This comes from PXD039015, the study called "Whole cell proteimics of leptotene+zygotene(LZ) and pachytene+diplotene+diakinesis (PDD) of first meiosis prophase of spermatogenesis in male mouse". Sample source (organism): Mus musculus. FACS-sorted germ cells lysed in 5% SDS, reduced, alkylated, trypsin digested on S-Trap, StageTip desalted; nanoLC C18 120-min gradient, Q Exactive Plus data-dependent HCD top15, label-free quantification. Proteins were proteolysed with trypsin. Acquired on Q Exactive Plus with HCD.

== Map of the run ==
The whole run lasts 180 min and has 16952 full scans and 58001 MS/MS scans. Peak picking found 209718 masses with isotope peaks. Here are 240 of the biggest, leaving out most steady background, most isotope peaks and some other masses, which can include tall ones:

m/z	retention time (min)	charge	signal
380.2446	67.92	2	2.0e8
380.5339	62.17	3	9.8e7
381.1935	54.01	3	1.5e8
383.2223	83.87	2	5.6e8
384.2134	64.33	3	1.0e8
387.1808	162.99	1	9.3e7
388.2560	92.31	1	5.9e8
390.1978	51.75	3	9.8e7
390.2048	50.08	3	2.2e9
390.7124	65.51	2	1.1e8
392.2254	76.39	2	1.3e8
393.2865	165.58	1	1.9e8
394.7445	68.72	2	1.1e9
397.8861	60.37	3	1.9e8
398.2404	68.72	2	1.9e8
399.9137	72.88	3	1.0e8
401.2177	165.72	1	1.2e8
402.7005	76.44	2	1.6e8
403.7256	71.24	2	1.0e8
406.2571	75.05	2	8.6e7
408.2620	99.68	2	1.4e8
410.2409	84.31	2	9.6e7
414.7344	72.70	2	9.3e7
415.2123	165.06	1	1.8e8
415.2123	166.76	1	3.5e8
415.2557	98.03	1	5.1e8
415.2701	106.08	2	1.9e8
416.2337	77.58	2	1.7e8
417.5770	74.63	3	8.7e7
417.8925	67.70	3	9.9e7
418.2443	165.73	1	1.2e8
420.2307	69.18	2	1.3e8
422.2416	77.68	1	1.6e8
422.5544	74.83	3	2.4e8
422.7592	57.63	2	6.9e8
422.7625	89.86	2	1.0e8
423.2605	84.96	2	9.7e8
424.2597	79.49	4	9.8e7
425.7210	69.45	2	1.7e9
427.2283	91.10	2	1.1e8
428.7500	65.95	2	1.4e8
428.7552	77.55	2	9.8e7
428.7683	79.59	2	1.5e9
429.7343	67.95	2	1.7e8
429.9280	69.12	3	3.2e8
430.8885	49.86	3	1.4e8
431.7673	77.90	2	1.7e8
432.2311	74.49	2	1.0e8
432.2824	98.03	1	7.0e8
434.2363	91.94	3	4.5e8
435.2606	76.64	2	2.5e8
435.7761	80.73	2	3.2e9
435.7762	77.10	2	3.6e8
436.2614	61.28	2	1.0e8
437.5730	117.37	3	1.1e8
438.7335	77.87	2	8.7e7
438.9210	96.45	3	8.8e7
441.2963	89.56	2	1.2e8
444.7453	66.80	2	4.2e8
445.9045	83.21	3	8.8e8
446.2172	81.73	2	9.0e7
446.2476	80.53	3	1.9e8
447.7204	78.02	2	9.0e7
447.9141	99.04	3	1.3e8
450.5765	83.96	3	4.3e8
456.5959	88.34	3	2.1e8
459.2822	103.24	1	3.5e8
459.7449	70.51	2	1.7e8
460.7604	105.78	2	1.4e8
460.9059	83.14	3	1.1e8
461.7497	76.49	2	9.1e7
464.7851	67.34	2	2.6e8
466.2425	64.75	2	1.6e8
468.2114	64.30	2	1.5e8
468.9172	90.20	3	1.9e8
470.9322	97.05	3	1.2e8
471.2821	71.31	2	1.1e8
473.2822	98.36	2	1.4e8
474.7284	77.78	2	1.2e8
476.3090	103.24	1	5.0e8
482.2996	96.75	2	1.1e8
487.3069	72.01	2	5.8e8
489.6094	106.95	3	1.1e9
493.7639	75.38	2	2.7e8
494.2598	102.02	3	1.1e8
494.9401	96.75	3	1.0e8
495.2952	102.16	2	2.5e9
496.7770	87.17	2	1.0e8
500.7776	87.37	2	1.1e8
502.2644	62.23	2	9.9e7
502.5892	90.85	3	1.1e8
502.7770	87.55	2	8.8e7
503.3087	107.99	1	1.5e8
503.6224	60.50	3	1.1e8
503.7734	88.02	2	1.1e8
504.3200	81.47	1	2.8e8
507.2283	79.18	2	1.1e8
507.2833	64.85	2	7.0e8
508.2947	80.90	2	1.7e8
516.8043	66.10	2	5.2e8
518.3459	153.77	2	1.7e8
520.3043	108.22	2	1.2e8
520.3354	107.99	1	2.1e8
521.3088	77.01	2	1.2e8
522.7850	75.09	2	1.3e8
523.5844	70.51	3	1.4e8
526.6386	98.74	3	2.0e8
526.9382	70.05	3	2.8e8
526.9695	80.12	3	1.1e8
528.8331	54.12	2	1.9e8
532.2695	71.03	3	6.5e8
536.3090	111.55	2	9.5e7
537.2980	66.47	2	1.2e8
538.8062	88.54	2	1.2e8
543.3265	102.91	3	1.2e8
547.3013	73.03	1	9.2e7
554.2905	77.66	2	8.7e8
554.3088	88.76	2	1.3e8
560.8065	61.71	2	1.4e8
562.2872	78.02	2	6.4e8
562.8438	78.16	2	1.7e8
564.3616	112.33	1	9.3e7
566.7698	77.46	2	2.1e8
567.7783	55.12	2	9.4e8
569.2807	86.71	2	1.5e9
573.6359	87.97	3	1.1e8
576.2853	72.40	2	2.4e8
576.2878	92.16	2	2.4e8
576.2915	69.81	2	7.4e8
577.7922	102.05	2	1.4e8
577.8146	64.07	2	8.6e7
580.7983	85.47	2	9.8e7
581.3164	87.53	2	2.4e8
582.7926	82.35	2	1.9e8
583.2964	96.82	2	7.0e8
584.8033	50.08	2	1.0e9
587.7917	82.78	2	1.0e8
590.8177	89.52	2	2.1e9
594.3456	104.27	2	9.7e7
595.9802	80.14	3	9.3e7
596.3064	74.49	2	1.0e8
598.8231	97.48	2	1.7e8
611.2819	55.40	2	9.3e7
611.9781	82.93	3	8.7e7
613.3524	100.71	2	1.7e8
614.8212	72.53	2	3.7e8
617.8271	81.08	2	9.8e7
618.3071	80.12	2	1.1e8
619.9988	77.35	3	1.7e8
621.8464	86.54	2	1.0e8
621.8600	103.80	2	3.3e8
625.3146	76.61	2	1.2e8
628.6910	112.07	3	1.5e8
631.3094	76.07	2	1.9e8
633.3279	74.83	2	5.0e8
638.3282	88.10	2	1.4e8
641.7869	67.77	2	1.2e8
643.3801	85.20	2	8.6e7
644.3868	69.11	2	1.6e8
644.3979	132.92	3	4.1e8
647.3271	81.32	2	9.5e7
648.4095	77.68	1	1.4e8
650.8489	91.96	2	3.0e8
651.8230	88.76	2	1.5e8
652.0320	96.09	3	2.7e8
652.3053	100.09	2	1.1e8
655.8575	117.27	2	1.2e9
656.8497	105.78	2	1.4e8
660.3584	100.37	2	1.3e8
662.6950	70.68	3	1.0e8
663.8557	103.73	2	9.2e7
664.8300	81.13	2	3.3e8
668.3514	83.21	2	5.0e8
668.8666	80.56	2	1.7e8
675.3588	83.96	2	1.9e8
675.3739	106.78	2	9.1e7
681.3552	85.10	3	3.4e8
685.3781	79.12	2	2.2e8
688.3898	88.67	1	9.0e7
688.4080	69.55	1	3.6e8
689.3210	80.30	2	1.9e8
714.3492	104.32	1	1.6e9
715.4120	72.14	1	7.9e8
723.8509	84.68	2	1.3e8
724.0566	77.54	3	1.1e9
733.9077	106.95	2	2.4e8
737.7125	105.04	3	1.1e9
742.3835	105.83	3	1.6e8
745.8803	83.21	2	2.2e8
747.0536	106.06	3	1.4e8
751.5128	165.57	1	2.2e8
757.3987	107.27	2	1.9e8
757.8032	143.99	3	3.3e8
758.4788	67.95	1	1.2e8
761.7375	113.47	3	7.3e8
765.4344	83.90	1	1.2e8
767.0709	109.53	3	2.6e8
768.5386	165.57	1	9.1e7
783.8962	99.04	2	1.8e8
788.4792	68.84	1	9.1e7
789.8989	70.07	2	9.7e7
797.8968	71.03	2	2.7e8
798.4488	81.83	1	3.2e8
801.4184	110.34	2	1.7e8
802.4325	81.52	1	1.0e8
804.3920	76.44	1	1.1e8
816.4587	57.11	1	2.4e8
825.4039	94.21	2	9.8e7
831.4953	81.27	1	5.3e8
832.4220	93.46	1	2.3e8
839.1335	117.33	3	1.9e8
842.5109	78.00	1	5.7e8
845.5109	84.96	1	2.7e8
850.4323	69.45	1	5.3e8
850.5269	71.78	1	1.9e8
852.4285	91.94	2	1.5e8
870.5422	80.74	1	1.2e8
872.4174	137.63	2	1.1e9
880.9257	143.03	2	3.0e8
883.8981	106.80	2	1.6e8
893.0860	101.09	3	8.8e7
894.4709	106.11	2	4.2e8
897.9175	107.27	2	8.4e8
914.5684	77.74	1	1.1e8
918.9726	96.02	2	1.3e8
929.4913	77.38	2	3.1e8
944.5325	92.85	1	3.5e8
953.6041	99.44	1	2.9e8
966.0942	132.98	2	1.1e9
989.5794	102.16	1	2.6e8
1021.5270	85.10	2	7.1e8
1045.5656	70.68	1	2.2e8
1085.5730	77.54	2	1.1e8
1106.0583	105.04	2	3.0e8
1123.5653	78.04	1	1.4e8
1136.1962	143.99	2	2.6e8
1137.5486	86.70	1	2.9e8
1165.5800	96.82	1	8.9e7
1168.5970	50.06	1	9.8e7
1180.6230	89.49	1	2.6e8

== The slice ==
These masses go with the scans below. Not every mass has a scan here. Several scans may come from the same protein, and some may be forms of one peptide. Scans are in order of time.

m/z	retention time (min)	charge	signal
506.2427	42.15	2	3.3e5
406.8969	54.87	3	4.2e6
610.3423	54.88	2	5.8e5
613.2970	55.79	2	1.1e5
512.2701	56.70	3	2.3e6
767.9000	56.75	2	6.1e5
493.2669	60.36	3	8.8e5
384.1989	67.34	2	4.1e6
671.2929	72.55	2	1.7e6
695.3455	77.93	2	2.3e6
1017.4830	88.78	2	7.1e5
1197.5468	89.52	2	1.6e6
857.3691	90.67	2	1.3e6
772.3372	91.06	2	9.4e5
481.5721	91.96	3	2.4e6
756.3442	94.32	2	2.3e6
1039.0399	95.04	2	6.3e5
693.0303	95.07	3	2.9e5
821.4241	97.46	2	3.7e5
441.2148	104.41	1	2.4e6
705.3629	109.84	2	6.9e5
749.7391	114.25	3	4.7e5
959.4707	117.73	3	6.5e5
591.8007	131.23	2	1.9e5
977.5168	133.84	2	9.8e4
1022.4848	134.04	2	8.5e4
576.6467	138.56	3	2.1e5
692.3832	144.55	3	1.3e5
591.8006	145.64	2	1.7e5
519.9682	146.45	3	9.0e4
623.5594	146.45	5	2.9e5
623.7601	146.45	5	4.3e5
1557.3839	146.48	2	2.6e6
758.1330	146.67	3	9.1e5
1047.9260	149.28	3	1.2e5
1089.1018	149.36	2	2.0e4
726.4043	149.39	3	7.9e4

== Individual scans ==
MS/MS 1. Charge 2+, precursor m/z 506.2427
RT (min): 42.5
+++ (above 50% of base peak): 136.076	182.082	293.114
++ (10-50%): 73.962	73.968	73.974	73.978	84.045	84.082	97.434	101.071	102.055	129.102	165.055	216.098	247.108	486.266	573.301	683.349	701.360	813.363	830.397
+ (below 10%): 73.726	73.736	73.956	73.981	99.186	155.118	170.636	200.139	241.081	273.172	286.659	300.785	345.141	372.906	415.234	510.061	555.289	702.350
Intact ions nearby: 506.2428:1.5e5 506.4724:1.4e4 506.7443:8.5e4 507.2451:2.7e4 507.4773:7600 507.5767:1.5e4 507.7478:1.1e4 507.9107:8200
Assignments: {"182.08": "y1+ +Y", "200.14": "b2+ +KA", "415.23": "b4+ +SQ", "486.27": "b5+ +A", "573.30": "b6+ +S", "701.36": "b7+ +Q", "830.40": "b8+ +E", "293.11": "y2-H2O+", "555.29": "b6-H2O+", "683.35": "b7-H2O+", "216.10": "int. SQ", "345.14": "int. SQE", "84.05": "immonium E-H2O", "84.08": "immonium K-NH3", "101.07": "immonium Q", "102.06": "immonium E", "136.08": "immonium Y"}
Suggested sequence: KASQASQEY
Match probability: 0.99
Source protein: Histone H2AX (H2ax, P27661)

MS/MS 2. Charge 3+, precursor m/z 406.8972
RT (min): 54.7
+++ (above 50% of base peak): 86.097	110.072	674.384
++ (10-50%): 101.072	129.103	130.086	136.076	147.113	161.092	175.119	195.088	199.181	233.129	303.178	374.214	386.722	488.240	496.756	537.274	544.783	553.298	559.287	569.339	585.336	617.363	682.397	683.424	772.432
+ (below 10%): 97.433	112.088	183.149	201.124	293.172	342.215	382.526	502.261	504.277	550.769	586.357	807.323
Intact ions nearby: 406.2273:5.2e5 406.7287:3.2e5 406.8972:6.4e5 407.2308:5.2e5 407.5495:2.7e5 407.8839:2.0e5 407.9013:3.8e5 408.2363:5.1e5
Assignments: {"175.12": "y1+ +R", "303.18": "y2+ +Q", "374.21": "y3+ +A", "537.27": "y4+ +Y", "496.76": "y8++", "553.30": "y9++ +L", "682.40": "b6+", "488.24": "y8-NH3++", "544.78": "y9-NH3++", "199.18": "a2+", "86.10": "immonium L/I", "101.07": "immonium Q", "112.09": "immonium R-NH3", "136.08": "immonium Y"}
Suggested sequence: LLRQGNYAQR
Match probability: 0.99
Source protein: a variant or close relative of Histone H2AX (H2ax, P27661)

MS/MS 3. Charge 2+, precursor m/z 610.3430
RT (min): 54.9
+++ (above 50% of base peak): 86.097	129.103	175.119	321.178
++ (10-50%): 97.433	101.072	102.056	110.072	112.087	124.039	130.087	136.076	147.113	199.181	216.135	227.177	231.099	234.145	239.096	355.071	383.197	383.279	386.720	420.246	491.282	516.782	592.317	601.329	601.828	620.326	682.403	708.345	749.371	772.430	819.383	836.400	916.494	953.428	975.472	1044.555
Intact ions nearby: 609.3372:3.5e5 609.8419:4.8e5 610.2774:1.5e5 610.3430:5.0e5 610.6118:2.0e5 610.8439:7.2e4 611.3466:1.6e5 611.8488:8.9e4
Assignments: {"175.12": "y1+ +R", "708.35": "y6+", "836.40": "y7+ +Q", "227.18": "b2+ +LL", "383.28": "b3+ +R", "682.40": "b6+ +QGN", "916.49": "b8+ +YA", "1044.56": "b9+ +Q", "819.38": "y7-NH3+", "975.47": "y8-NH3+", "199.18": "a2+", "601.33": "precursor-NH3++", "86.10": "immonium L/I", "101.07": "immonium Q", "112.09": "immonium R-NH3", "136.08": "immonium Y", "601.83": "precursor-NH3++ iso1"}
Suggested sequence: LLRQGNYAQR at M+1
Match probability: 0.99
Source protein: a variant or close relative of Histone H2AX (H2ax, P27661)

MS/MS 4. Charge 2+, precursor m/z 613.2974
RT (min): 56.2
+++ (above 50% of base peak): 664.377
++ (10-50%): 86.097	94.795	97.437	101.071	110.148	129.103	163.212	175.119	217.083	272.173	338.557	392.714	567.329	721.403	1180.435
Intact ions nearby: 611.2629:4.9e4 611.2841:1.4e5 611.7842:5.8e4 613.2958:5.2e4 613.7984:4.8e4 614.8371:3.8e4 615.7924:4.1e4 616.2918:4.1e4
Assignments: {"175.12": "y1+ +R", "272.17": "y2+ +P", "567.33": "y5+ +PPT", "664.38": "y6+ +P", "721.40": "y7+ +G", "217.08": "b2+ +TD"}
Suggested sequence: TDSSNGPPPTPR
Match probability: 0.99
Source protein: Histone-lysine N-methyltransferase 2B (Kmt2b, O08550)

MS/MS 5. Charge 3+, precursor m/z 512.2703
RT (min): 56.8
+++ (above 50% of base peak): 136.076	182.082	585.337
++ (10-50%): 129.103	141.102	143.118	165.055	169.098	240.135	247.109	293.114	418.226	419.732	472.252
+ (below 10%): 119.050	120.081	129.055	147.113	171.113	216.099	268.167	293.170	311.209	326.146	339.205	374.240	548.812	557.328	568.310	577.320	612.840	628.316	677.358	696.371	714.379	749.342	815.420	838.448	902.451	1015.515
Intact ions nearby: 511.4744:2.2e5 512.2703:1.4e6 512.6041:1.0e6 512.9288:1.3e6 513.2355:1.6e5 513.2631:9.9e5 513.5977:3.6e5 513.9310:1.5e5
Assignments: {"182.08": "y1+ +Y", "169.10": "b2+ +AP", "240.14": "b3+ +A", "339.21": "b4+ +V", "548.81": "b12++", "612.84": "b13++ +Q", "677.36": "b14++ +E", "293.11": "y2-H2O+", "141.10": "a2+", "311.21": "a4+", "143.12": "int. AV-CO", "171.11": "int. AV", "216.10": "int. SQ", "268.17": "int. PAV", "136.08": "immonium Y"}
Suggested sequence: APAVGKKASQASQEY
Match probability: 0.90
Source protein: Histone H2AX (H2ax, P27661)
Probable second peptide in the scan: NKQTYSTEPNNLK/3 at m/z 512.93, with y1+ 147.11, y3+ 374.24, b4+ 472.25, y5+ 585.34, y6+ 714.38

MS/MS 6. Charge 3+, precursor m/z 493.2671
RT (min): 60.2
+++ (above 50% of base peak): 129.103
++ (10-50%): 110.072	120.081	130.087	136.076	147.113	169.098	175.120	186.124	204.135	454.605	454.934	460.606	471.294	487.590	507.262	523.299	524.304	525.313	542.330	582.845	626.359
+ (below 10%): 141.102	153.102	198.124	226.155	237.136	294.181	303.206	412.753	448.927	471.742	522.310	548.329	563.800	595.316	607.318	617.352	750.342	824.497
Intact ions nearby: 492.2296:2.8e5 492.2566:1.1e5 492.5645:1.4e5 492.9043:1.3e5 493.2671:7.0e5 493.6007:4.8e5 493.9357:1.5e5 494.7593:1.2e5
Assignments: {"147.11": "y1+ +K", "204.14": "y2+ +G", "303.21": "y3+ +V", "471.29": "y5+ +PA", "542.33": "y6+ +A", "824.50": "y9+ +GPK", "412.75": "y9++", "548.33": "y12++ +ATV", "129.10": "y1-H2O+", "130.09": "y1-NH3+", "186.12": "y2-H2O+", "582.85": "y13-H3PO4++", "626.36": "y14-H3PO4++", "198.12": "b2-H2O+", "617.35": "b14-H3PO4++", "460.61": "precursor-H3PO4+++", "487.59": "precursor-NH3+++", "141.10": "int. AP-CO", "169.10": "int. AP", "226.16": "int. PK"}
Suggested sequence: KSS(ph)ATVGPKAPAVGK
Match probability: 0.70
Not ruled out: KS(ph)SATVGPKAPAVGK (prob. 0.20)
Source protein: Histone H2AX (H2ax, P27661)

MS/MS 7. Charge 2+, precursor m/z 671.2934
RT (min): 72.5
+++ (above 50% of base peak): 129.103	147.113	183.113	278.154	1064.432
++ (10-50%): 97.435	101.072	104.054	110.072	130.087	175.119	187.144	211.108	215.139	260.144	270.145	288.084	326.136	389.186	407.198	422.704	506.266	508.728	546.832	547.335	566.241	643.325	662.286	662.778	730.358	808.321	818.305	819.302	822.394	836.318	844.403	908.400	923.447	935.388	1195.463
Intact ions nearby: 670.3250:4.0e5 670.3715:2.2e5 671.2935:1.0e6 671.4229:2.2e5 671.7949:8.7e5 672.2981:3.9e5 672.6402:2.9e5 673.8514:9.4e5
Assignments: {"147.11": "y1+ +K", "278.15": "y2+ +M", "407.20": "y3+ +E", "506.27": "y4+ +V", "643.33": "y5+ +H", "730.36": "y6+ +S", "844.40": "y7+ +N", "422.70": "y7++", "508.73": "y9++ +GD", "566.24": "y10++ +D", "211.11": "b2+ +(pyro)-QV", "326.14": "b3+ +D", "836.32": "b8+", "935.39": "b9+ +V", "1064.43": "b10+ +E", "1195.46": "b11+ +M", "129.10": "y1-H2O+", "130.09": "y1-NH3+", "260.14": "y2-H2O+", "389.19": "y3-H2O+", "818.31": "b8-H2O+", "183.11": "a2+", "808.32": "a8+", "662.29": "precursor-H2O++", "662.78": "precursor-NH3++", "288.08": "int. DGD", "101.07": "immonium Q", "104.05": "immonium M", "110.07": "immonium H"}
Suggested sequence: (pyro)-QVDGDNSHVEMK
Match probability: 0.99
Source protein: Transferrin receptor protein 1 (Tfrc, Q62351)

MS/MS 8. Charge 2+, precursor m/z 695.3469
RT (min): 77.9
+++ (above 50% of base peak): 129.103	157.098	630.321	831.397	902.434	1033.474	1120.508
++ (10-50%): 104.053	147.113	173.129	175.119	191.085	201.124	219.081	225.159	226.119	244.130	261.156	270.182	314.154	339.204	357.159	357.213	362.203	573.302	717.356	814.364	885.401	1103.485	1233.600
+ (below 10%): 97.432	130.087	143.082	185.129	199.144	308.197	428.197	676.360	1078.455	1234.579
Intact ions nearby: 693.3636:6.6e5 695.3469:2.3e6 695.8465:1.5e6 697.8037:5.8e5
Assignments: {"147.11": "y1+ +K", "261.16": "y2+ +N", "362.20": "y3+ +T", "573.30": "y5+ +PN", "630.32": "y6+ +G", "717.36": "y7+ +S", "831.40": "y8+ +N", "902.43": "y9+ +A", "1033.47": "y10+ +M", "1120.51": "y11+ +S", "1233.60": "y12+ +L", "157.10": "b2+ +GV", "270.18": "b3+ +L", "357.21": "b4+ +S", "130.09": "y1-NH3+", "244.13": "y2-NH3+", "814.36": "y8-NH3+", "885.40": "y9-NH3+", "1103.49": "y11-NH3+", "339.20": "b4-H2O+", "129.10": "a2+", "173.13": "int. LS-CO", "191.09": "int. SM-CO", "201.12": "int. LS", "219.08": "int. SM", "104.05": "immonium M"}
Suggested sequence: GVLSMANSGPNTNK
Match probability: 0.99
Source protein: RING-type E3 ubiquitin-protein ligase PPIL2 (Ppil2, Q9D787)

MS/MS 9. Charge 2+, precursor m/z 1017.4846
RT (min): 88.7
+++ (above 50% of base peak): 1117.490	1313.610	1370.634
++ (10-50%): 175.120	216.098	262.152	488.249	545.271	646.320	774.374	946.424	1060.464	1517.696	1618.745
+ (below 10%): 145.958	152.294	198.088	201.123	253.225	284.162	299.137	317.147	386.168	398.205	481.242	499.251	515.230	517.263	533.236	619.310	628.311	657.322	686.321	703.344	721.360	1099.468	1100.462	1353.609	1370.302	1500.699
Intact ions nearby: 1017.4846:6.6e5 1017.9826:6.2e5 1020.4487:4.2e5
Assignments: {"175.12": "y1+ +R", "262.15": "y2+ +S", "488.25": "y4+ +PE", "545.27": "y5+ +G", "646.32": "y6+ +T", "774.37": "y7+ +Q", "946.42": "y9+ +GD", "1060.46": "y10+ +N", "1117.49": "y11+ +G", "1313.61": "y13+ +PV", "1370.63": "y14+ +G", "1517.70": "y15+ +F", "1618.75": "y16+ +T", "201.12": "b2+ +LS", "517.26": "b5+ +TNT", "721.36": "b7+ +FG", "628.31": "y6-H2O+", "1099.47": "y11-H2O+", "1100.46": "y11-NH3+", "1353.61": "y14-NH3+", "284.16": "b3-H2O+", "398.21": "b4-H2O+", "499.25": "b5-H2O+", "703.34": "b7-H2O+", "198.09": "int. TN-H2O", "216.10": "int. TN", "299.14": "int. TNT-H2O", "317.15": "int. TNT"}
Suggested sequence: LSTNTFGPVGNGDQTGPESR
Match probability: 0.99
Source protein: SOSS complex subunit B2 (Nabp1, Q8BGW5)

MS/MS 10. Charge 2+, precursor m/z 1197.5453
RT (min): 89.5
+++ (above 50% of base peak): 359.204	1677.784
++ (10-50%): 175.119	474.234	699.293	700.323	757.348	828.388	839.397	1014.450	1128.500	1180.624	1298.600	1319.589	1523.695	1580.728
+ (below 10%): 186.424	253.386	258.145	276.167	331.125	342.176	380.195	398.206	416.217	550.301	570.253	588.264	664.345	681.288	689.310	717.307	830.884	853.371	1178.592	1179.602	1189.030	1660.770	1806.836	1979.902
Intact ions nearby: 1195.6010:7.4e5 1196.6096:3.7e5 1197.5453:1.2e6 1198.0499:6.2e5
Assignments: {"175.12": "y1+ +R", "359.20": "y3+ +PS", "474.23": "y4+ +D", "700.32": "y6+ +PE", "757.35": "y7+ +G", "828.39": "y8+ +A", "1014.45": "y10+ +GE", "1128.50": "y11+ +N", "1298.60": "y13+ +GL", "1523.70": "y15+ +PQ", "1580.73": "y16+ +G", "1677.78": "y17+ +P", "839.40": "y17++", "1806.84": "y18+ +E", "258.15": "b3+ +SGI", "416.22": "b5+ +GT", "588.26": "b7+ +GD", "717.31": "b8+ +E", "342.18": "y3-NH3+", "1660.77": "y17-NH3+", "830.88": "y17-NH3++", "398.21": "b5-H2O+", "570.25": "b7-H2O+", "699.29": "b8-H2O+", "853.37": "b10-H2O+", "689.31": "a8+", "1189.03": "precursor-NH3++", "331.13": "int. GTGD", "380.20": "int. PGPQ", "550.30": "int. PGPQGL"}
Suggested sequence: SGIGTGDEPGPQGLNGEAGPEDPSR
Match probability: 0.99
Source protein: Protein phosphatase 1G (Ppm1g, Q61074)

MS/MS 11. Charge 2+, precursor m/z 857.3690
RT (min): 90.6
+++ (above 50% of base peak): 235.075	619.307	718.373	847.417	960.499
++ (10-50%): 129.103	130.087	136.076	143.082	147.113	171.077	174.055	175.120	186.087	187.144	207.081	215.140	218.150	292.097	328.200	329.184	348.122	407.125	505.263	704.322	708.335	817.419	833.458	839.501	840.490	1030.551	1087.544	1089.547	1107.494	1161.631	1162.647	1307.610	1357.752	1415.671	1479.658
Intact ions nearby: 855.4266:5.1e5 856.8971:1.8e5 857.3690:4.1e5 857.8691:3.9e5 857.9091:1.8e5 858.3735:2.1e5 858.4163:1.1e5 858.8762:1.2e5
Assignments: {"147.11": "y1+ +K", "218.15": "y2+ +A", "505.26": "y5+ +GTE", "619.31": "y6+ +N", "718.37": "y7+ +V", "847.42": "y8+ +E", "960.50": "y9+ +L", "1089.55": "y10+ +E", "1307.61": "y11+ +W(diox)", "1479.66": "y13+ +GD", "235.08": "b2+ +M(ox)S", "292.10": "b3+ +G", "407.13": "b4+ +D", "129.10": "y1-H2O+", "130.09": "y1-NH3+", "329.18": "y3-H2O+", "171.08": "b2-CH4SO+", "207.08": "a2+", "348.12": "int. W(diox)E"}
Suggested sequence: M(ox)SGDW(diox)ELEVNGTEAK
Match probability: 0.90
Source protein: Complement component 1 Q subcomponent-binding protein, mitochondrial (C1qbp, O35658)

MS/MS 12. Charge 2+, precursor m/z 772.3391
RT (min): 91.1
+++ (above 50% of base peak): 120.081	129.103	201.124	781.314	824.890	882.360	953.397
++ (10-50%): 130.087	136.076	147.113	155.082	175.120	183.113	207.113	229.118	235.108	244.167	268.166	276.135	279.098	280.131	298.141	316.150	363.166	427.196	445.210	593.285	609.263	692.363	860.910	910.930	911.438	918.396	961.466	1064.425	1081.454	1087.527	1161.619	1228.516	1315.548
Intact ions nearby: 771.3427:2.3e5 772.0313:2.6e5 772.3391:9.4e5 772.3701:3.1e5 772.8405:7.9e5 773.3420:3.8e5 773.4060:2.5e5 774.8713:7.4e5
Assignments: {"175.12": "y1+ +R", "609.26": "y4+ +SEW(diox)", "781.31": "y6+ +GD", "882.36": "y7+ +T", "953.40": "y8+ +A", "1081.45": "y9+ +Q", "1228.52": "y10+ +F", "1315.55": "y11+ +S", "229.12": "b2+ +EV", "316.15": "b3+ +S", "1064.43": "y9-NH3+", "298.14": "b3-H2O+", "445.21": "b4-H2O+", "201.12": "a2+", "207.11": "int. SF-CO", "235.11": "int. SF", "276.14": "int. FQ", "363.17": "int. SFQ", "120.08": "immonium F"}
Suggested sequence: EVSFQATGDSEW(diox)R
Match probability: 0.85
Source protein: Complement component 1 Q subcomponent-binding protein, mitochondrial (C1qbp, O35658)

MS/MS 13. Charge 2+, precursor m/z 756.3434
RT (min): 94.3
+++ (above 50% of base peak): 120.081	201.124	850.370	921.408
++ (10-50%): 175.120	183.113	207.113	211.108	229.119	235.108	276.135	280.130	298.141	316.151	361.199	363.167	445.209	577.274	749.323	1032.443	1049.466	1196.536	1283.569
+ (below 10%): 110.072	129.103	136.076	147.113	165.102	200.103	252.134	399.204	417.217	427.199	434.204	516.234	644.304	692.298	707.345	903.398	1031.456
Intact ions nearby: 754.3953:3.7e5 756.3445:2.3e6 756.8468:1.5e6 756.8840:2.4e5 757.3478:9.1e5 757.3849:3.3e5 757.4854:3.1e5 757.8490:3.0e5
Compared with scan 12, the neutral mass is about 31.99 Da lighter. The peaks in common include scan 12's b2+, b3+ and y1+. Moved by the same mass: that scan's y4+ to 577.27, y6+ to 749.32, y7+ to 850.37, y8+ to 921.41, y9+ to 1049.47.
Assignments: {"175.12": "y1+ +R", "361.20": "y2+ +W", "577.27": "y4+ +SE", "692.30": "y5+ +D", "749.32": "y6+ +G", "850.37": "y7+ +T", "921.41": "y8+ +A", "1049.47": "y9+ +Q", "1196.54": "y10+ +F", "1283.57": "y11+ +S", "229.12": "b2+ +EV", "316.15": "b3+ +S", "903.40": "y8-H2O+", "1031.46": "y9-H2O+", "1032.44": "y9-NH3+", "516.23": "y9-H2O++", "211.11": "b2-H2O+", "298.14": "b3-H2O+", "445.21": "b4-H2O+", "644.30": "b6-H2O+", "201.12": "a2+", "200.10": "int. QA", "207.11": "int. SF-CO", "235.11": "int. SF", "276.14": "int. FQ", "363.17": "int. SFQ", "434.20": "int. SFQA", "120.08": "immonium F"}
Suggested sequence: EVSFQATGDSEWR
Match probability: 0.99
Source protein: Complement component 1 Q subcomponent-binding protein, mitochondrial (C1qbp, O35658)

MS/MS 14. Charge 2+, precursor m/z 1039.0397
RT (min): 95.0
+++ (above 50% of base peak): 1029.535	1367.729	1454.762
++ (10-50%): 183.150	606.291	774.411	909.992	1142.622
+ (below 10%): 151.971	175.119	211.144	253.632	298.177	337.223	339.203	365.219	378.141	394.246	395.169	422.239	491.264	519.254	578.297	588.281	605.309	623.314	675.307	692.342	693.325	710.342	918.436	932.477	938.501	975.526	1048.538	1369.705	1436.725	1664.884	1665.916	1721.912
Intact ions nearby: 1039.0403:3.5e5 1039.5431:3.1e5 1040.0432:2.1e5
Assignments: {"175.12": "y1+ +R", "774.41": "y7+", "932.48": "y9+ +GT", "1029.54": "y10+ +P", "1142.62": "y11+ +L", "1367.73": "y13+ +PQ", "1454.76": "y14+ +S", "1664.88": "y16+ +PI", "1721.91": "y17+ +G", "909.99": "y18++ +P", "938.50": "y19++ +G", "623.31": "b7+", "710.34": "b8+ +S", "1048.54": "b11+ +PQL", "395.17": "b5-H2O+", "605.31": "b7-H2O+", "606.29": "b7-NH3+", "692.34": "b8-H2O+", "693.33": "b8-NH3+", "918.44": "b10-NH3+", "183.15": "int. PI-CO", "211.14": "int. PI", "298.18": "int. PIS", "339.20": "int. PQL", "365.22": "int. PGPI"}
Suggested sequence: SNGPGPISPQLPGTPSSQTVR
Match probability: 0.99
Source protein: SOSS complex subunit B2 (Nabp1, Q8BGW5)

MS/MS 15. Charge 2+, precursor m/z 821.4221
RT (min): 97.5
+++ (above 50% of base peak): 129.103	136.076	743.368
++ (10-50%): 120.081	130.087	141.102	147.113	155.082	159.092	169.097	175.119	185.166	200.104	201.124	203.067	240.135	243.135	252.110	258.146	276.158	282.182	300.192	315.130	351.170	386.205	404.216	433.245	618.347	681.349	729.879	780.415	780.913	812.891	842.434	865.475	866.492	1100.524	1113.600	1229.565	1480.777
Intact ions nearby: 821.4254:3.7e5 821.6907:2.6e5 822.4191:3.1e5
Assignments: {"175.12": "y1+ +R", "743.37": "y7+", "842.43": "y8+ +V", "1100.52": "y10+ +EE", "1229.57": "y11+ +E", "201.12": "b2+ +LS", "300.19": "b3+ +V", "282.18": "b3-H2O+"}
Suggested sequence: LSVLEEEVPESSPAR
Match probability: 0.99
Source protein: Calpain-15 (Capn15, Q9JLG8)

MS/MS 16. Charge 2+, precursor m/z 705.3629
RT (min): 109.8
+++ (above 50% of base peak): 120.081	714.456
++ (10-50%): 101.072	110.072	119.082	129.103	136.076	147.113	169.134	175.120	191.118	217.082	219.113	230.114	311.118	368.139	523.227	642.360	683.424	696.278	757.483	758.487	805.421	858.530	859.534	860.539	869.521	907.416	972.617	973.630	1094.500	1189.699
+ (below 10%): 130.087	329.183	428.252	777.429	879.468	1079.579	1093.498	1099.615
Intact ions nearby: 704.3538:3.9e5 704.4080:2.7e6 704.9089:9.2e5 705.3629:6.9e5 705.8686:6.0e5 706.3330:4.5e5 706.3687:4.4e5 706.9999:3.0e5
Assignments: {"147.11": "y1+ +K", "714.46": "y6+", "1099.62": "y10+", "311.12": "b2+ +(ac)-MH", "368.14": "b3+ +G", "696.28": "b6+ +VND", "129.10": "y1-H2O+", "130.09": "y1-NH3+", "110.07": "immonium H", "120.08": "immonium F"}
Suggested sequence: (ac)-MHGVNDPPLFIK
Match probability: 0.90
Source protein: SOSS complex subunit B2 (Nabp1, Q8BGW5)

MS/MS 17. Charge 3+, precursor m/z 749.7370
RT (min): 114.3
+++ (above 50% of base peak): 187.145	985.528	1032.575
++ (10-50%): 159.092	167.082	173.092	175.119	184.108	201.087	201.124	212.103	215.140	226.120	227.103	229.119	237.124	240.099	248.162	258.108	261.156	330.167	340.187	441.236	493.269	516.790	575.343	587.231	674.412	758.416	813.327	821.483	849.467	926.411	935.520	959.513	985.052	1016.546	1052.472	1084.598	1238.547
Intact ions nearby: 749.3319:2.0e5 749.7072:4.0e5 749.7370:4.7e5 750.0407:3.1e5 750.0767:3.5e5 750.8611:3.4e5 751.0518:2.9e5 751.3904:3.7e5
Assignments: {"175.12": "y1+ +R", "985.53": "y8+", "493.27": "y8++", "1084.60": "y9+ +V", "959.51": "y16++", "229.12": "b2+ +LD", "330.17": "b3+ +T", "201.12": "a2+"}
Suggested sequence: LDTYEALTQKVPQLNQMVR
Match probability: 0.90
Source protein: Transferrin receptor protein 1 (Tfrc, Q62351)

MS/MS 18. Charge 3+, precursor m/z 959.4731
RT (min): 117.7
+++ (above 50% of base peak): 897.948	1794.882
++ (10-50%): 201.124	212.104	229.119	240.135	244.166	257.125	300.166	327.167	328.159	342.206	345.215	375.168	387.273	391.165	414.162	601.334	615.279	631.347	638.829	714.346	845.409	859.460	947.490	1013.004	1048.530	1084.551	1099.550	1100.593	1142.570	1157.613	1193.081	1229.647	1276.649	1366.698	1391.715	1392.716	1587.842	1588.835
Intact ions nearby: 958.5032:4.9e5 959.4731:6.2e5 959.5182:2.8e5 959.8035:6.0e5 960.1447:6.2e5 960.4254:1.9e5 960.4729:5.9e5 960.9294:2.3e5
Assignments: {"387.27": "y3+ +VLR", "631.35": "y5+ +ED", "859.46": "y7+ +ID", "1100.59": "y10+ +AAV", "1229.65": "y11+ +E", "1366.70": "y12+ +H", "1794.88": "y16+", "897.95": "y16++", "947.49": "y17++ +V", "1013.00": "y18++ +M", "1048.53": "y19++ +A", "1142.57": "y21++ +ST", "1193.08": "y22++ +T", "240.14": "b3-H2O+", "327.17": "b4-H2O+", "201.12": "int. ID-CO", "229.12": "int. ID", "391.17": "int. STAM"}
Suggested sequence: VSASFTSTAMVPETTHEAAVIDEDVLR
Match probability: 0.90
Source protein: RING-type E3 ubiquitin-protein ligase PPIL2 (Ppil2, Q9D787)

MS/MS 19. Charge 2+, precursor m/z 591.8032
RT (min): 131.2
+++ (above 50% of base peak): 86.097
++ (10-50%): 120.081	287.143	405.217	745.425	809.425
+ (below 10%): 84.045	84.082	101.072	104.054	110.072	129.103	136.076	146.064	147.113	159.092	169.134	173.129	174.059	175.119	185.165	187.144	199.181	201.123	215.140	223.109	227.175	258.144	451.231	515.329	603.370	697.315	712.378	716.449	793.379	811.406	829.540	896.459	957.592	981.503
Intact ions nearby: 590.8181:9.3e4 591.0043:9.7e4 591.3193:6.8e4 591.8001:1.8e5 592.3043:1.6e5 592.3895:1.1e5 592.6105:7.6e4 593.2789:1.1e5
Assignments: {"147.11": "y1+ +K", "712.38": "y6+", "809.43": "y7+ +P", "405.22": "y7++", "896.46": "y8+ +S", "174.06": "b1+ +(ac)-M", "287.14": "b2+ +L", "129.10": "y1-H2O+", "745.43": "y7-CH4SO+", "146.06": "a1+", "173.13": "int. LS-CO", "201.12": "int. LS", "84.08": "immonium K-NH3", "86.10": "immonium L/I", "104.05": "immonium M", "120.08": "immonium F"}
Suggested sequence: (ac)-MLSPAM(ox)SFLK
Match probability: 0.99
Source protein: Methylosome subunit pICln (Clns1a, Q923F1)

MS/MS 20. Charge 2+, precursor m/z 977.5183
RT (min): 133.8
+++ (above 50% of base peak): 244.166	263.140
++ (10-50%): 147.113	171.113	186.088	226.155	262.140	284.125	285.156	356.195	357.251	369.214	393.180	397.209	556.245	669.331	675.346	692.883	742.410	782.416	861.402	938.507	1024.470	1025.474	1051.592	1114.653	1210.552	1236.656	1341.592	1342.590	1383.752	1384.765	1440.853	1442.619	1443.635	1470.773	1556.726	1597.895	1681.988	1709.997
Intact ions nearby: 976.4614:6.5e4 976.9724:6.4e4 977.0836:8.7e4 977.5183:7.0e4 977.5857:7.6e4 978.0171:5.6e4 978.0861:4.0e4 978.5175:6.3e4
Assignments: {"147.11": "y1+ +K", "262.14": "y2+ +D", "393.18": "y3+ +M", "556.25": "y4+ +Y", "669.33": "y5+ +I", "782.42": "y6+ +L", "938.51": "y8+ +GV", "1051.59": "y9+ +I", "1383.75": "y12+ +FNA", "1470.77": "y13+ +S", "171.11": "b2+ +VA", "285.16": "b3+ +N", "356.20": "b4+ +A", "1384.77": "y12+ iso1"}
Suggested sequence: VANAQSFNAIGVLIYMDK
Match probability: 0.90
Source protein: Transferrin receptor protein 1 (Tfrc, Q62351)
Probable second peptide in the scan: GPELLTM(ox)WFGESEANVR/2 at m/z 976.46, with b3+ 284.13, b4+ 397.21, y6+ 675.35, y11+ 1341.59

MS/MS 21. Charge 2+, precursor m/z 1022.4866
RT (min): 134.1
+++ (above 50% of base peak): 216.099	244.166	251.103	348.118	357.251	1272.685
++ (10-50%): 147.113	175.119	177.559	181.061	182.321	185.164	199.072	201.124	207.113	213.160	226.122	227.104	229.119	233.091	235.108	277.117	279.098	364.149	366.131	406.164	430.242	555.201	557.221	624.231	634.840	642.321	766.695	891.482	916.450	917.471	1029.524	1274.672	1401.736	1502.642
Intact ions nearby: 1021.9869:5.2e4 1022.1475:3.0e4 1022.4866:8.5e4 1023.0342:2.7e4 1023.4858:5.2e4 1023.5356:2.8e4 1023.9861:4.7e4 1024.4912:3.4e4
Assignments: {"147.11": "y1+ +K", "244.17": "y2+ +P", "357.25": "y3+ +L", "1272.69": "y11+", "1401.74": "y12+ +E", "279.10": "b2+ +DY", "366.13": "b3+ +S", "348.12": "b3-H2O+", "624.23": "b5-H2O+", "251.10": "a2+", "185.16": "int. VL-CO", "201.12": "int. DL-CO", "207.11": "int. SF-CO", "213.16": "int. VL", "216.10": "int. NT", "227.10": "int. EP", "229.12": "int. DL", "235.11": "int. SF", "277.12": "int. FE", "364.15": "int. SFE", "406.16": "int. FEE", "557.22": "int. PNTED"}
Suggested sequence: DYSFEEPNTEDLFVLPK at M+1
Match probability: 0.90
Source protein: Serine/threonine-protein kinase greatwall (Mastl, Q8C0P0)

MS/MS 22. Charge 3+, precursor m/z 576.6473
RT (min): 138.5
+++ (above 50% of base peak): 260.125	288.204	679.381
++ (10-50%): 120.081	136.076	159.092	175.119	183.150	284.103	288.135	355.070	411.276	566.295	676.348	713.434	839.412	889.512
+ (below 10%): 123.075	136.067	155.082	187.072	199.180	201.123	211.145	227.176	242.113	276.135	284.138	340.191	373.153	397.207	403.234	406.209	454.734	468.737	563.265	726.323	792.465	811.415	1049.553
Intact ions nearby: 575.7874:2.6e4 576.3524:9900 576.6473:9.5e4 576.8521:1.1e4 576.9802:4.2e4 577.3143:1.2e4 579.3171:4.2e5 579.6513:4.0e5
Assignments: {"175.12": "y1+ +R", "288.20": "y2+ +L", "1049.55": "y9+", "155.08": "b2+ +GP", "679.38": "b7+", "340.19": "b7++", "397.21": "int. PGLE"}
Suggested sequence: GPPGLEKPMSM(ox)LSVLR
Match probability: 0.50
Not ruled out: GPPGLEKPM(ox)SMLSVLR (prob. 0.40)
Source protein: Zinc finger protein 536 (Znf536, Q8K083)

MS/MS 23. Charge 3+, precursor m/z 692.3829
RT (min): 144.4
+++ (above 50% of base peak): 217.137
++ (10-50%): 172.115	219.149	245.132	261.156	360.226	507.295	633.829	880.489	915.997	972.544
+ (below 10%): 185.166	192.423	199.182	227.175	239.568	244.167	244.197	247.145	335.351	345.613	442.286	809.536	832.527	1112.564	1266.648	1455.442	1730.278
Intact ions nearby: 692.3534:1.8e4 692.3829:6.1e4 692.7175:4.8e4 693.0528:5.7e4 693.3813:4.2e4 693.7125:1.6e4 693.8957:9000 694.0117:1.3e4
Assignments: {"261.16": "y2+ +NK", "360.23": "y3+ +V", "507.30": "y4+ +F", "832.53": "y7+ +LLV", "880.49": "y15++", "916.00": "y16++ +A", "972.54": "y17++ +L", "245.13": "b2+ +ML", "217.14": "a2+", "199.18": "int. LL-CO", "219.15": "int. VF-CO", "227.18": "int. LL", "247.15": "int. VF"}
Suggested sequence: MLAEDELRDAVLLVFVNK
Match probability: 0.90
Source protein: ADP-ribosylation factor 2 (Arf2, Q8BSL7)

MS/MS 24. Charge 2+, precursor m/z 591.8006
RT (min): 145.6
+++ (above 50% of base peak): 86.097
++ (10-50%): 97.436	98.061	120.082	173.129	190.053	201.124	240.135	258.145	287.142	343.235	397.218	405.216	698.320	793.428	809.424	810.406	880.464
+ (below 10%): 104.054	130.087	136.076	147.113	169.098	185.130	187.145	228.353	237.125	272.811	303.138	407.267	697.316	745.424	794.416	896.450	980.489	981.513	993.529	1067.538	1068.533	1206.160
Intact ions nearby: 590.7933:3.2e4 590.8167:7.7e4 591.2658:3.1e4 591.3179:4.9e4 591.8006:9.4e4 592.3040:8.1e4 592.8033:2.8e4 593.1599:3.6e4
Assignments: {"147.11": "y1+ +K", "407.27": "y3+ +FL", "793.43": "y7+", "397.22": "y7++", "880.46": "y8+ +S", "190.05": "b1+ +(ac)-M(ox)", "303.14": "b2+ +L", "130.09": "y1-NH3+", "169.10": "int. PA", "86.10": "immonium L/I", "104.05": "immonium M", "120.08": "immonium F"}
Suggested sequence: (ac)-M(ox)LSPAMSFLK
Match probability: 0.98
Source protein: Methylosome subunit pICln (Clns1a, Q923F1)
Probable second peptide in the scan: ISGLIYEETR/2 at m/z 590.82, with b2+ 201.12, b3+ 258.15, y5+ 697.32, y6+ 810.41, y9+ 1067.54

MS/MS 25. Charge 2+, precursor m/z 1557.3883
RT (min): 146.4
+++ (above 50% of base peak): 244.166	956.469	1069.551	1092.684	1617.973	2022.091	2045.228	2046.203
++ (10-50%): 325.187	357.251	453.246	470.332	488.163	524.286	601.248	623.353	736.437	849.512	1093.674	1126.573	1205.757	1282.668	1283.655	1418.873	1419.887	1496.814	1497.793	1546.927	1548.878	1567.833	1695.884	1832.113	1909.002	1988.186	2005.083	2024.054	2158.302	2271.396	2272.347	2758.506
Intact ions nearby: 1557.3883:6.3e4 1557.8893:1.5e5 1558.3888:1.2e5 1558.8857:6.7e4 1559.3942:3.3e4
Assignments: {"244.17": "y2+ +PK", "357.25": "y3+ +L", "470.33": "y4+ +L", "1092.68": "y10+", "1205.76": "y11+ +L", "1418.87": "y14+ +GGV", "1546.93": "y15+ +Q", "1617.97": "y16+ +A", "1832.11": "y18+ +TI", "1988.19": "y20+ +GV", "2045.23": "y21+ +G", "2158.30": "y22+ +L", "2271.40": "y23+ +L", "488.16": "b4+", "601.25": "b5+ +L", "956.47": "b8+ +NKL", "1069.55": "b9+ +L", "1126.57": "b10+ +G", "1282.67": "b12+ +GV", "1496.81": "b14+ +TI", "1567.83": "b15+ +A", "1695.88": "b16+ +Q", "1909.00": "b19+ +GGV", "2022.09": "b20+ +L", "2005.08": "b20-NH3+", "1548.88": "precursor-NH3++", "325.19": "int. LPN", "453.25": "int. PNIQ", "524.29": "int. PNIQA", "623.35": "int. PNIQAV", "1419.89": "y14+ iso1"}
Suggested sequence: NDEELNKLLGGVTIAQGGVLPNIQAVLLPK
Match probability: 0.99
Source protein: Histone H2AX (H2ax, P27661) (or a close relative)

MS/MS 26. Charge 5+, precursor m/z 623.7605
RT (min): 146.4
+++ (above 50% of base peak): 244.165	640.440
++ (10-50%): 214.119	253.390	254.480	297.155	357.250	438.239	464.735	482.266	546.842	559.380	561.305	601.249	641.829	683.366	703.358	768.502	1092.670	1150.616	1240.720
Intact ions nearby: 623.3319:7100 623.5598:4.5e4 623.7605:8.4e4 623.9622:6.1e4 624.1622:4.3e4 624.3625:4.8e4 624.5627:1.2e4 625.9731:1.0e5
Assignments: {"244.17": "y2+ +PK", "357.25": "y3+ +L", "640.44": "y6+ +AVL", "768.50": "y7+ +Q", "1092.67": "y10+ +PNI", "546.84": "y10++", "601.25": "b5+", "641.83": "b12++", "683.37": "b13-H2O++", "214.12": "int. GGV"}
Suggested sequence: NDEELNKLLGGVTIAQGGVLPNIQAVLLPK at M+1
Match probability: 0.60
Source protein: Histone H2AX (H2ax, P27661) (or a close relative), if the peptide is right

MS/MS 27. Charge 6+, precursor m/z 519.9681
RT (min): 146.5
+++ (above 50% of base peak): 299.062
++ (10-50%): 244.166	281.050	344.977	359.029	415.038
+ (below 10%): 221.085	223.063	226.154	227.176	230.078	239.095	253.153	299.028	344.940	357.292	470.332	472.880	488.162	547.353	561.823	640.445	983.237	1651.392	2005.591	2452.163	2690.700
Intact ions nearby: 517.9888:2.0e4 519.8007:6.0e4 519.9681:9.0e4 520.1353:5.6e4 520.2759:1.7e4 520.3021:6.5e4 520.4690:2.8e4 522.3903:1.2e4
Assignments: {"244.17": "y2+ +PK", "470.33": "y4+ +LL", "640.45": "y6+ +AV", "230.08": "b2+ +ND", "488.16": "b4+ +EE", "226.15": "y2-H2O+"}
Suggested sequence: NDEELNKLLGGVTIAQGGVLPNIQAVLLPK at M+1
Match probability: 0.55
Source protein: Histone H2AX (H2ax, P27661) (or a close relative), if the peptide is right

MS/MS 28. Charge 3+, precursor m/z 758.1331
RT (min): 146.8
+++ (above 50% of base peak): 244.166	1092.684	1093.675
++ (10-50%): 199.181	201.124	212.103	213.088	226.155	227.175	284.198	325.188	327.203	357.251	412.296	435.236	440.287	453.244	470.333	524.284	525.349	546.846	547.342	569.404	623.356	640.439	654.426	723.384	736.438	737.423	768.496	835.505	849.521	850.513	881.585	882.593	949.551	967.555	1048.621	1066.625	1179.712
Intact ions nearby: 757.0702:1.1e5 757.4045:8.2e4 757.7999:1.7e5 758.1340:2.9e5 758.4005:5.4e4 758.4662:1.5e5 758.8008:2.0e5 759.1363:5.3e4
Assignments: {"244.17": "y2+ +PK", "357.25": "y3+ +L", "470.33": "y4+ +L", "569.40": "y5+ +V", "640.44": "y6+ +A", "768.50": "y7+ +Q", "881.59": "y8+ +I", "1092.68": "y10+ +PN", "546.85": "y10++", "227.18": "b2+ +LL", "284.20": "b3+ +G", "440.29": "b5+ +GV", "654.43": "b7+ +TI", "967.56": "b11+", "1066.63": "b12+ +V", "1179.71": "b13+ +L", "226.16": "y2-H2O+", "835.51": "b9-H2O+", "949.55": "b11-H2O+", "1048.62": "b12-H2O+", "199.18": "a2+", "412.30": "a5+", "201.12": "int. VT", "212.10": "int. PN", "325.19": "int. LPN", "327.20": "int. LGGV", "453.24": "int. PNIQ", "524.28": "int. PNIQA", "623.36": "int. PNIQAV", "882.59": "y8+ iso1"}
Suggested sequence: LLGGVTIAQGGVLPNIQAVLLPK at M+1
Match probability: 0.85
Source protein: Histone H2AX (H2ax, P27661) (or a close relative)

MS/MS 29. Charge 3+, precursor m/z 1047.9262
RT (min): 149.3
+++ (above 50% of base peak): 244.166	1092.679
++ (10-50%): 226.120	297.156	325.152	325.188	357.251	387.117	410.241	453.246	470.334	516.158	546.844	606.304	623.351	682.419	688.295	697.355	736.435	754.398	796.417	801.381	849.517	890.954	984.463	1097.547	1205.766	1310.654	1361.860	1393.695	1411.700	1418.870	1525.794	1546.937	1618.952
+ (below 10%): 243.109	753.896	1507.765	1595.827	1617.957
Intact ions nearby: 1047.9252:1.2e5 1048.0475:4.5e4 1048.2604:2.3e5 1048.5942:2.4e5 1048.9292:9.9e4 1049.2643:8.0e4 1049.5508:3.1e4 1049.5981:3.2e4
Against scan 25, the neutral mass is about 27.99 Da heavier. Shared peaks include that scan's y2+, y3+, y4+, y10+, y11+, y14+, y15+ and y16+. Moved by the same mass: scan 25's b4+ to 516.16, b8+ to 984.46, b9+ to 1097.55, b12+ to 1310.65, b15+ to 1595.83.
Assignments: {"244.17": "y2+ +PK", "357.25": "y3+ +L", "470.33": "y4+ +L", "1092.68": "y10+", "546.84": "y10++", "1205.77": "y11+ +L", "1361.86": "y13+ +GV", "1418.87": "y14+ +G", "1546.94": "y15+ +Q", "1617.96": "y16+ +A", "387.12": "b3+ +(fo)-NDE", "516.16": "b4+ +E", "984.46": "b8+", "1097.55": "b9+ +L", "606.30": "b11++ +GG", "1310.65": "b12+ +V", "1411.70": "b13+ +T", "1595.83": "b15+ +IA", "890.95": "b17++ +QG", "1393.70": "b13-H2O+", "697.36": "b13-H2O++", "1507.77": "b14-NH3+", "753.90": "b14-H2O++", "243.11": "int. QGG", "325.19": "int. LPN", "453.25": "int. PNIQ", "623.35": "int. PNIQAV", "754.40": "b14-H2O++ iso1", "1618.95": "y16+ iso1"}
Suggested sequence: (fo)-NDEELNKLLGGVTIAQGGVLPNIQAVLLPK
Match probability: 0.65
Source protein: Histone H2AX (H2ax, P27661) (or a close relative), if the peptide is right

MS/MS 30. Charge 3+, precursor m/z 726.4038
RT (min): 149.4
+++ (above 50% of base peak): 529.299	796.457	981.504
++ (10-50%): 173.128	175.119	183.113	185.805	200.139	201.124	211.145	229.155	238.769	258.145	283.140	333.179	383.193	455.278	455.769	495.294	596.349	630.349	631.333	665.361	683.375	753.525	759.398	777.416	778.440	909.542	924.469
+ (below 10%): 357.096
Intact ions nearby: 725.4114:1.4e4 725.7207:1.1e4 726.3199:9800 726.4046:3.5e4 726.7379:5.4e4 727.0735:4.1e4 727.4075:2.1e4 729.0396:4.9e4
Assignments: {"333.18": "y3+ +GEK", "529.30": "y5+ +PV", "630.35": "y6+ +T", "777.42": "y7+ +F", "981.50": "y9+ +GF", "596.35": "b6+", "683.38": "b7+ +S", "796.46": "b8+ +L", "909.54": "b9+ +I", "258.15": "y2-H2O+", "759.40": "y7-H2O+", "665.36": "b7-H2O+", "778.44": "b8-H2O+", "173.13": "int. LS-CO", "183.11": "int. LS-H2O", "201.12": "int. LS", "283.14": "int. PGQ", "383.19": "int. PVGE", "495.29": "int. PGQVL"}
Suggested sequence: TPGQVLSLISSLGFFTPVGEK
Match probability: 0.98
Source protein: Serine/threonine-protein kinase greatwall (Mastl, Q8C0P0)

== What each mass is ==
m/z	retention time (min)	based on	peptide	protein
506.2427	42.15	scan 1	KASQASQEY	H2ax
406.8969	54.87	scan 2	LLRQGNYAQR	a variant or close relative of H2ax
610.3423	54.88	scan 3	LLRQGNYAQR at M+1	a variant or close relative of H2ax
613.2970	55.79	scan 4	TDSSNGPPPTPR	Kmt2b
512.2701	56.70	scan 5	APAVGKKASQASQEY	H2ax
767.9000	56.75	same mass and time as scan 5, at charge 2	APAVGKKASQASQEY	H2ax
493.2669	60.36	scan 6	KSS(ph)ATVGPKAPAVGK (site uncertain)	H2ax
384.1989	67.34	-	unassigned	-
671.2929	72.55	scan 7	(pyro)-QVDGDNSHVEMK	Tfrc
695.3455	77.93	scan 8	GVLSMANSGPNTNK	Ppil2
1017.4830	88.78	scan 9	LSTNTFGPVGNGDQTGPESR	Nabp1
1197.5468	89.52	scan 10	SGIGTGDEPGPQGLNGEAGPEDPSR	Ppm1g
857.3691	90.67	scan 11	M(ox)SGDW(diox)ELEVNGTEAK	C1qbp
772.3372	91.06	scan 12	EVSFQATGDSEW(diox)R	C1qbp
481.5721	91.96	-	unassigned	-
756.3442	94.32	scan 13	EVSFQATGDSEWR	C1qbp
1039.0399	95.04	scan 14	SNGPGPISPQLPGTPSSQTVR	Nabp1
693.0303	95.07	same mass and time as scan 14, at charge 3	SNGPGPISPQLPGTPSSQTVR	Nabp1
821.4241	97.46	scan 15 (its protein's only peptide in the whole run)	LSVLEEEVPESSPAR	Capn15 (rests on one peptide)
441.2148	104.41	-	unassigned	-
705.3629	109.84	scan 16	(ac)-MHGVNDPPLFIK	Nabp1
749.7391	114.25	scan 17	LDTYEALTQKVPQLNQMVR	Tfrc
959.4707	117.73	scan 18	VSASFTSTAMVPETTHEAAVIDEDVLR	Ppil2
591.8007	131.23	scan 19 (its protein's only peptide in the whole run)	(ac)-MLSPAM(ox)SFLK	Clns1a (rests on one peptide)
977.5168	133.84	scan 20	VANAQSFNAIGVLIYMDK	Tfrc
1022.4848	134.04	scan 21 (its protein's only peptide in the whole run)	DYSFEEPNTEDLFVLPK at M+1	Mastl (rests on one peptide)
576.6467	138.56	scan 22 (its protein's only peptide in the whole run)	GPPGLEKPMSM(ox)LSVLR (site uncertain)	Znf536 (rests on one peptide)
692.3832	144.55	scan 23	MLAEDELRDAVLLVFVNK	Arf2
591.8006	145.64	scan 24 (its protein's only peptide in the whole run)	(ac)-M(ox)LSPAMSFLK	Clns1a (rests on one peptide)
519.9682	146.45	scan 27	NDEELNKLLGGVTIAQGGVLPNIQAVLLPK at M+1 (uncertain)	H2ax (or a close relative), if the peptide is right
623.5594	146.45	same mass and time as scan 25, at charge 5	NDEELNKLLGGVTIAQGGVLPNIQAVLLPK	H2ax (or a close relative)
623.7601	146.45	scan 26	NDEELNKLLGGVTIAQGGVLPNIQAVLLPK at M+1 (uncertain)	H2ax (or a close relative), if the peptide is right
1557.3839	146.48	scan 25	NDEELNKLLGGVTIAQGGVLPNIQAVLLPK	H2ax (or a close relative)
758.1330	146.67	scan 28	LLGGVTIAQGGVLPNIQAVLLPK at M+1	H2ax (or a close relative)
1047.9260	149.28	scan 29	(fo)-NDEELNKLLGGVTIAQGGVLPNIQAVLLPK (uncertain)	H2ax (or a close relative), if the peptide is right
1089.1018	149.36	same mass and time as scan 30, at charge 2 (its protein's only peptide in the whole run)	TPGQVLSLISSLGFFTPVGEK	Mastl (rests on one peptide)
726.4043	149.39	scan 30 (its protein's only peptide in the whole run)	TPGQVLSLISSLGFFTPVGEK	Mastl (rests on one peptide)

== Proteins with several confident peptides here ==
- Scans 1, 2, 3, 5, 6, 25 and 28: 6 peptides of Histone H2AX (H2ax, P27661) or of its close relatives. Scans 26, 27 and 29 may belong here too.
- Scans 7, 17 and 20: 3 peptides of Transferrin receptor protein 1 (Tfrc, Q62351). These scans cover residues 28-39, 270-287 and 573-591 of its 763 residues.
- Scans 8 and 18: 2 peptides of RING-type E3 ubiquitin-protein ligase PPIL2 (Ppil2, Q9D787). These scans cover residues 246-272 and 364-377 of its 521 residues.
- Scans 9, 14 and 16: 3 peptides of SOSS complex subunit B2 (Nabp1, Q8BGW5). These scans cover residues 1-12, 135-154 and 163-183 of its 198 residues.
- Scans 11, 12 and 13: 2 peptides of Complement component 1 Q subcomponent-binding protein, mitochondrial (C1qbp, O35658). These scans cover residues 102-116 and 204-216 of its 278 residues.
- Scans 21 and 30: 2 peptides of Serine/threonine-protein kinase greatwall (Mastl, Q8C0P0). These scans cover residues 206-226 and 585-601 of its 865 residues.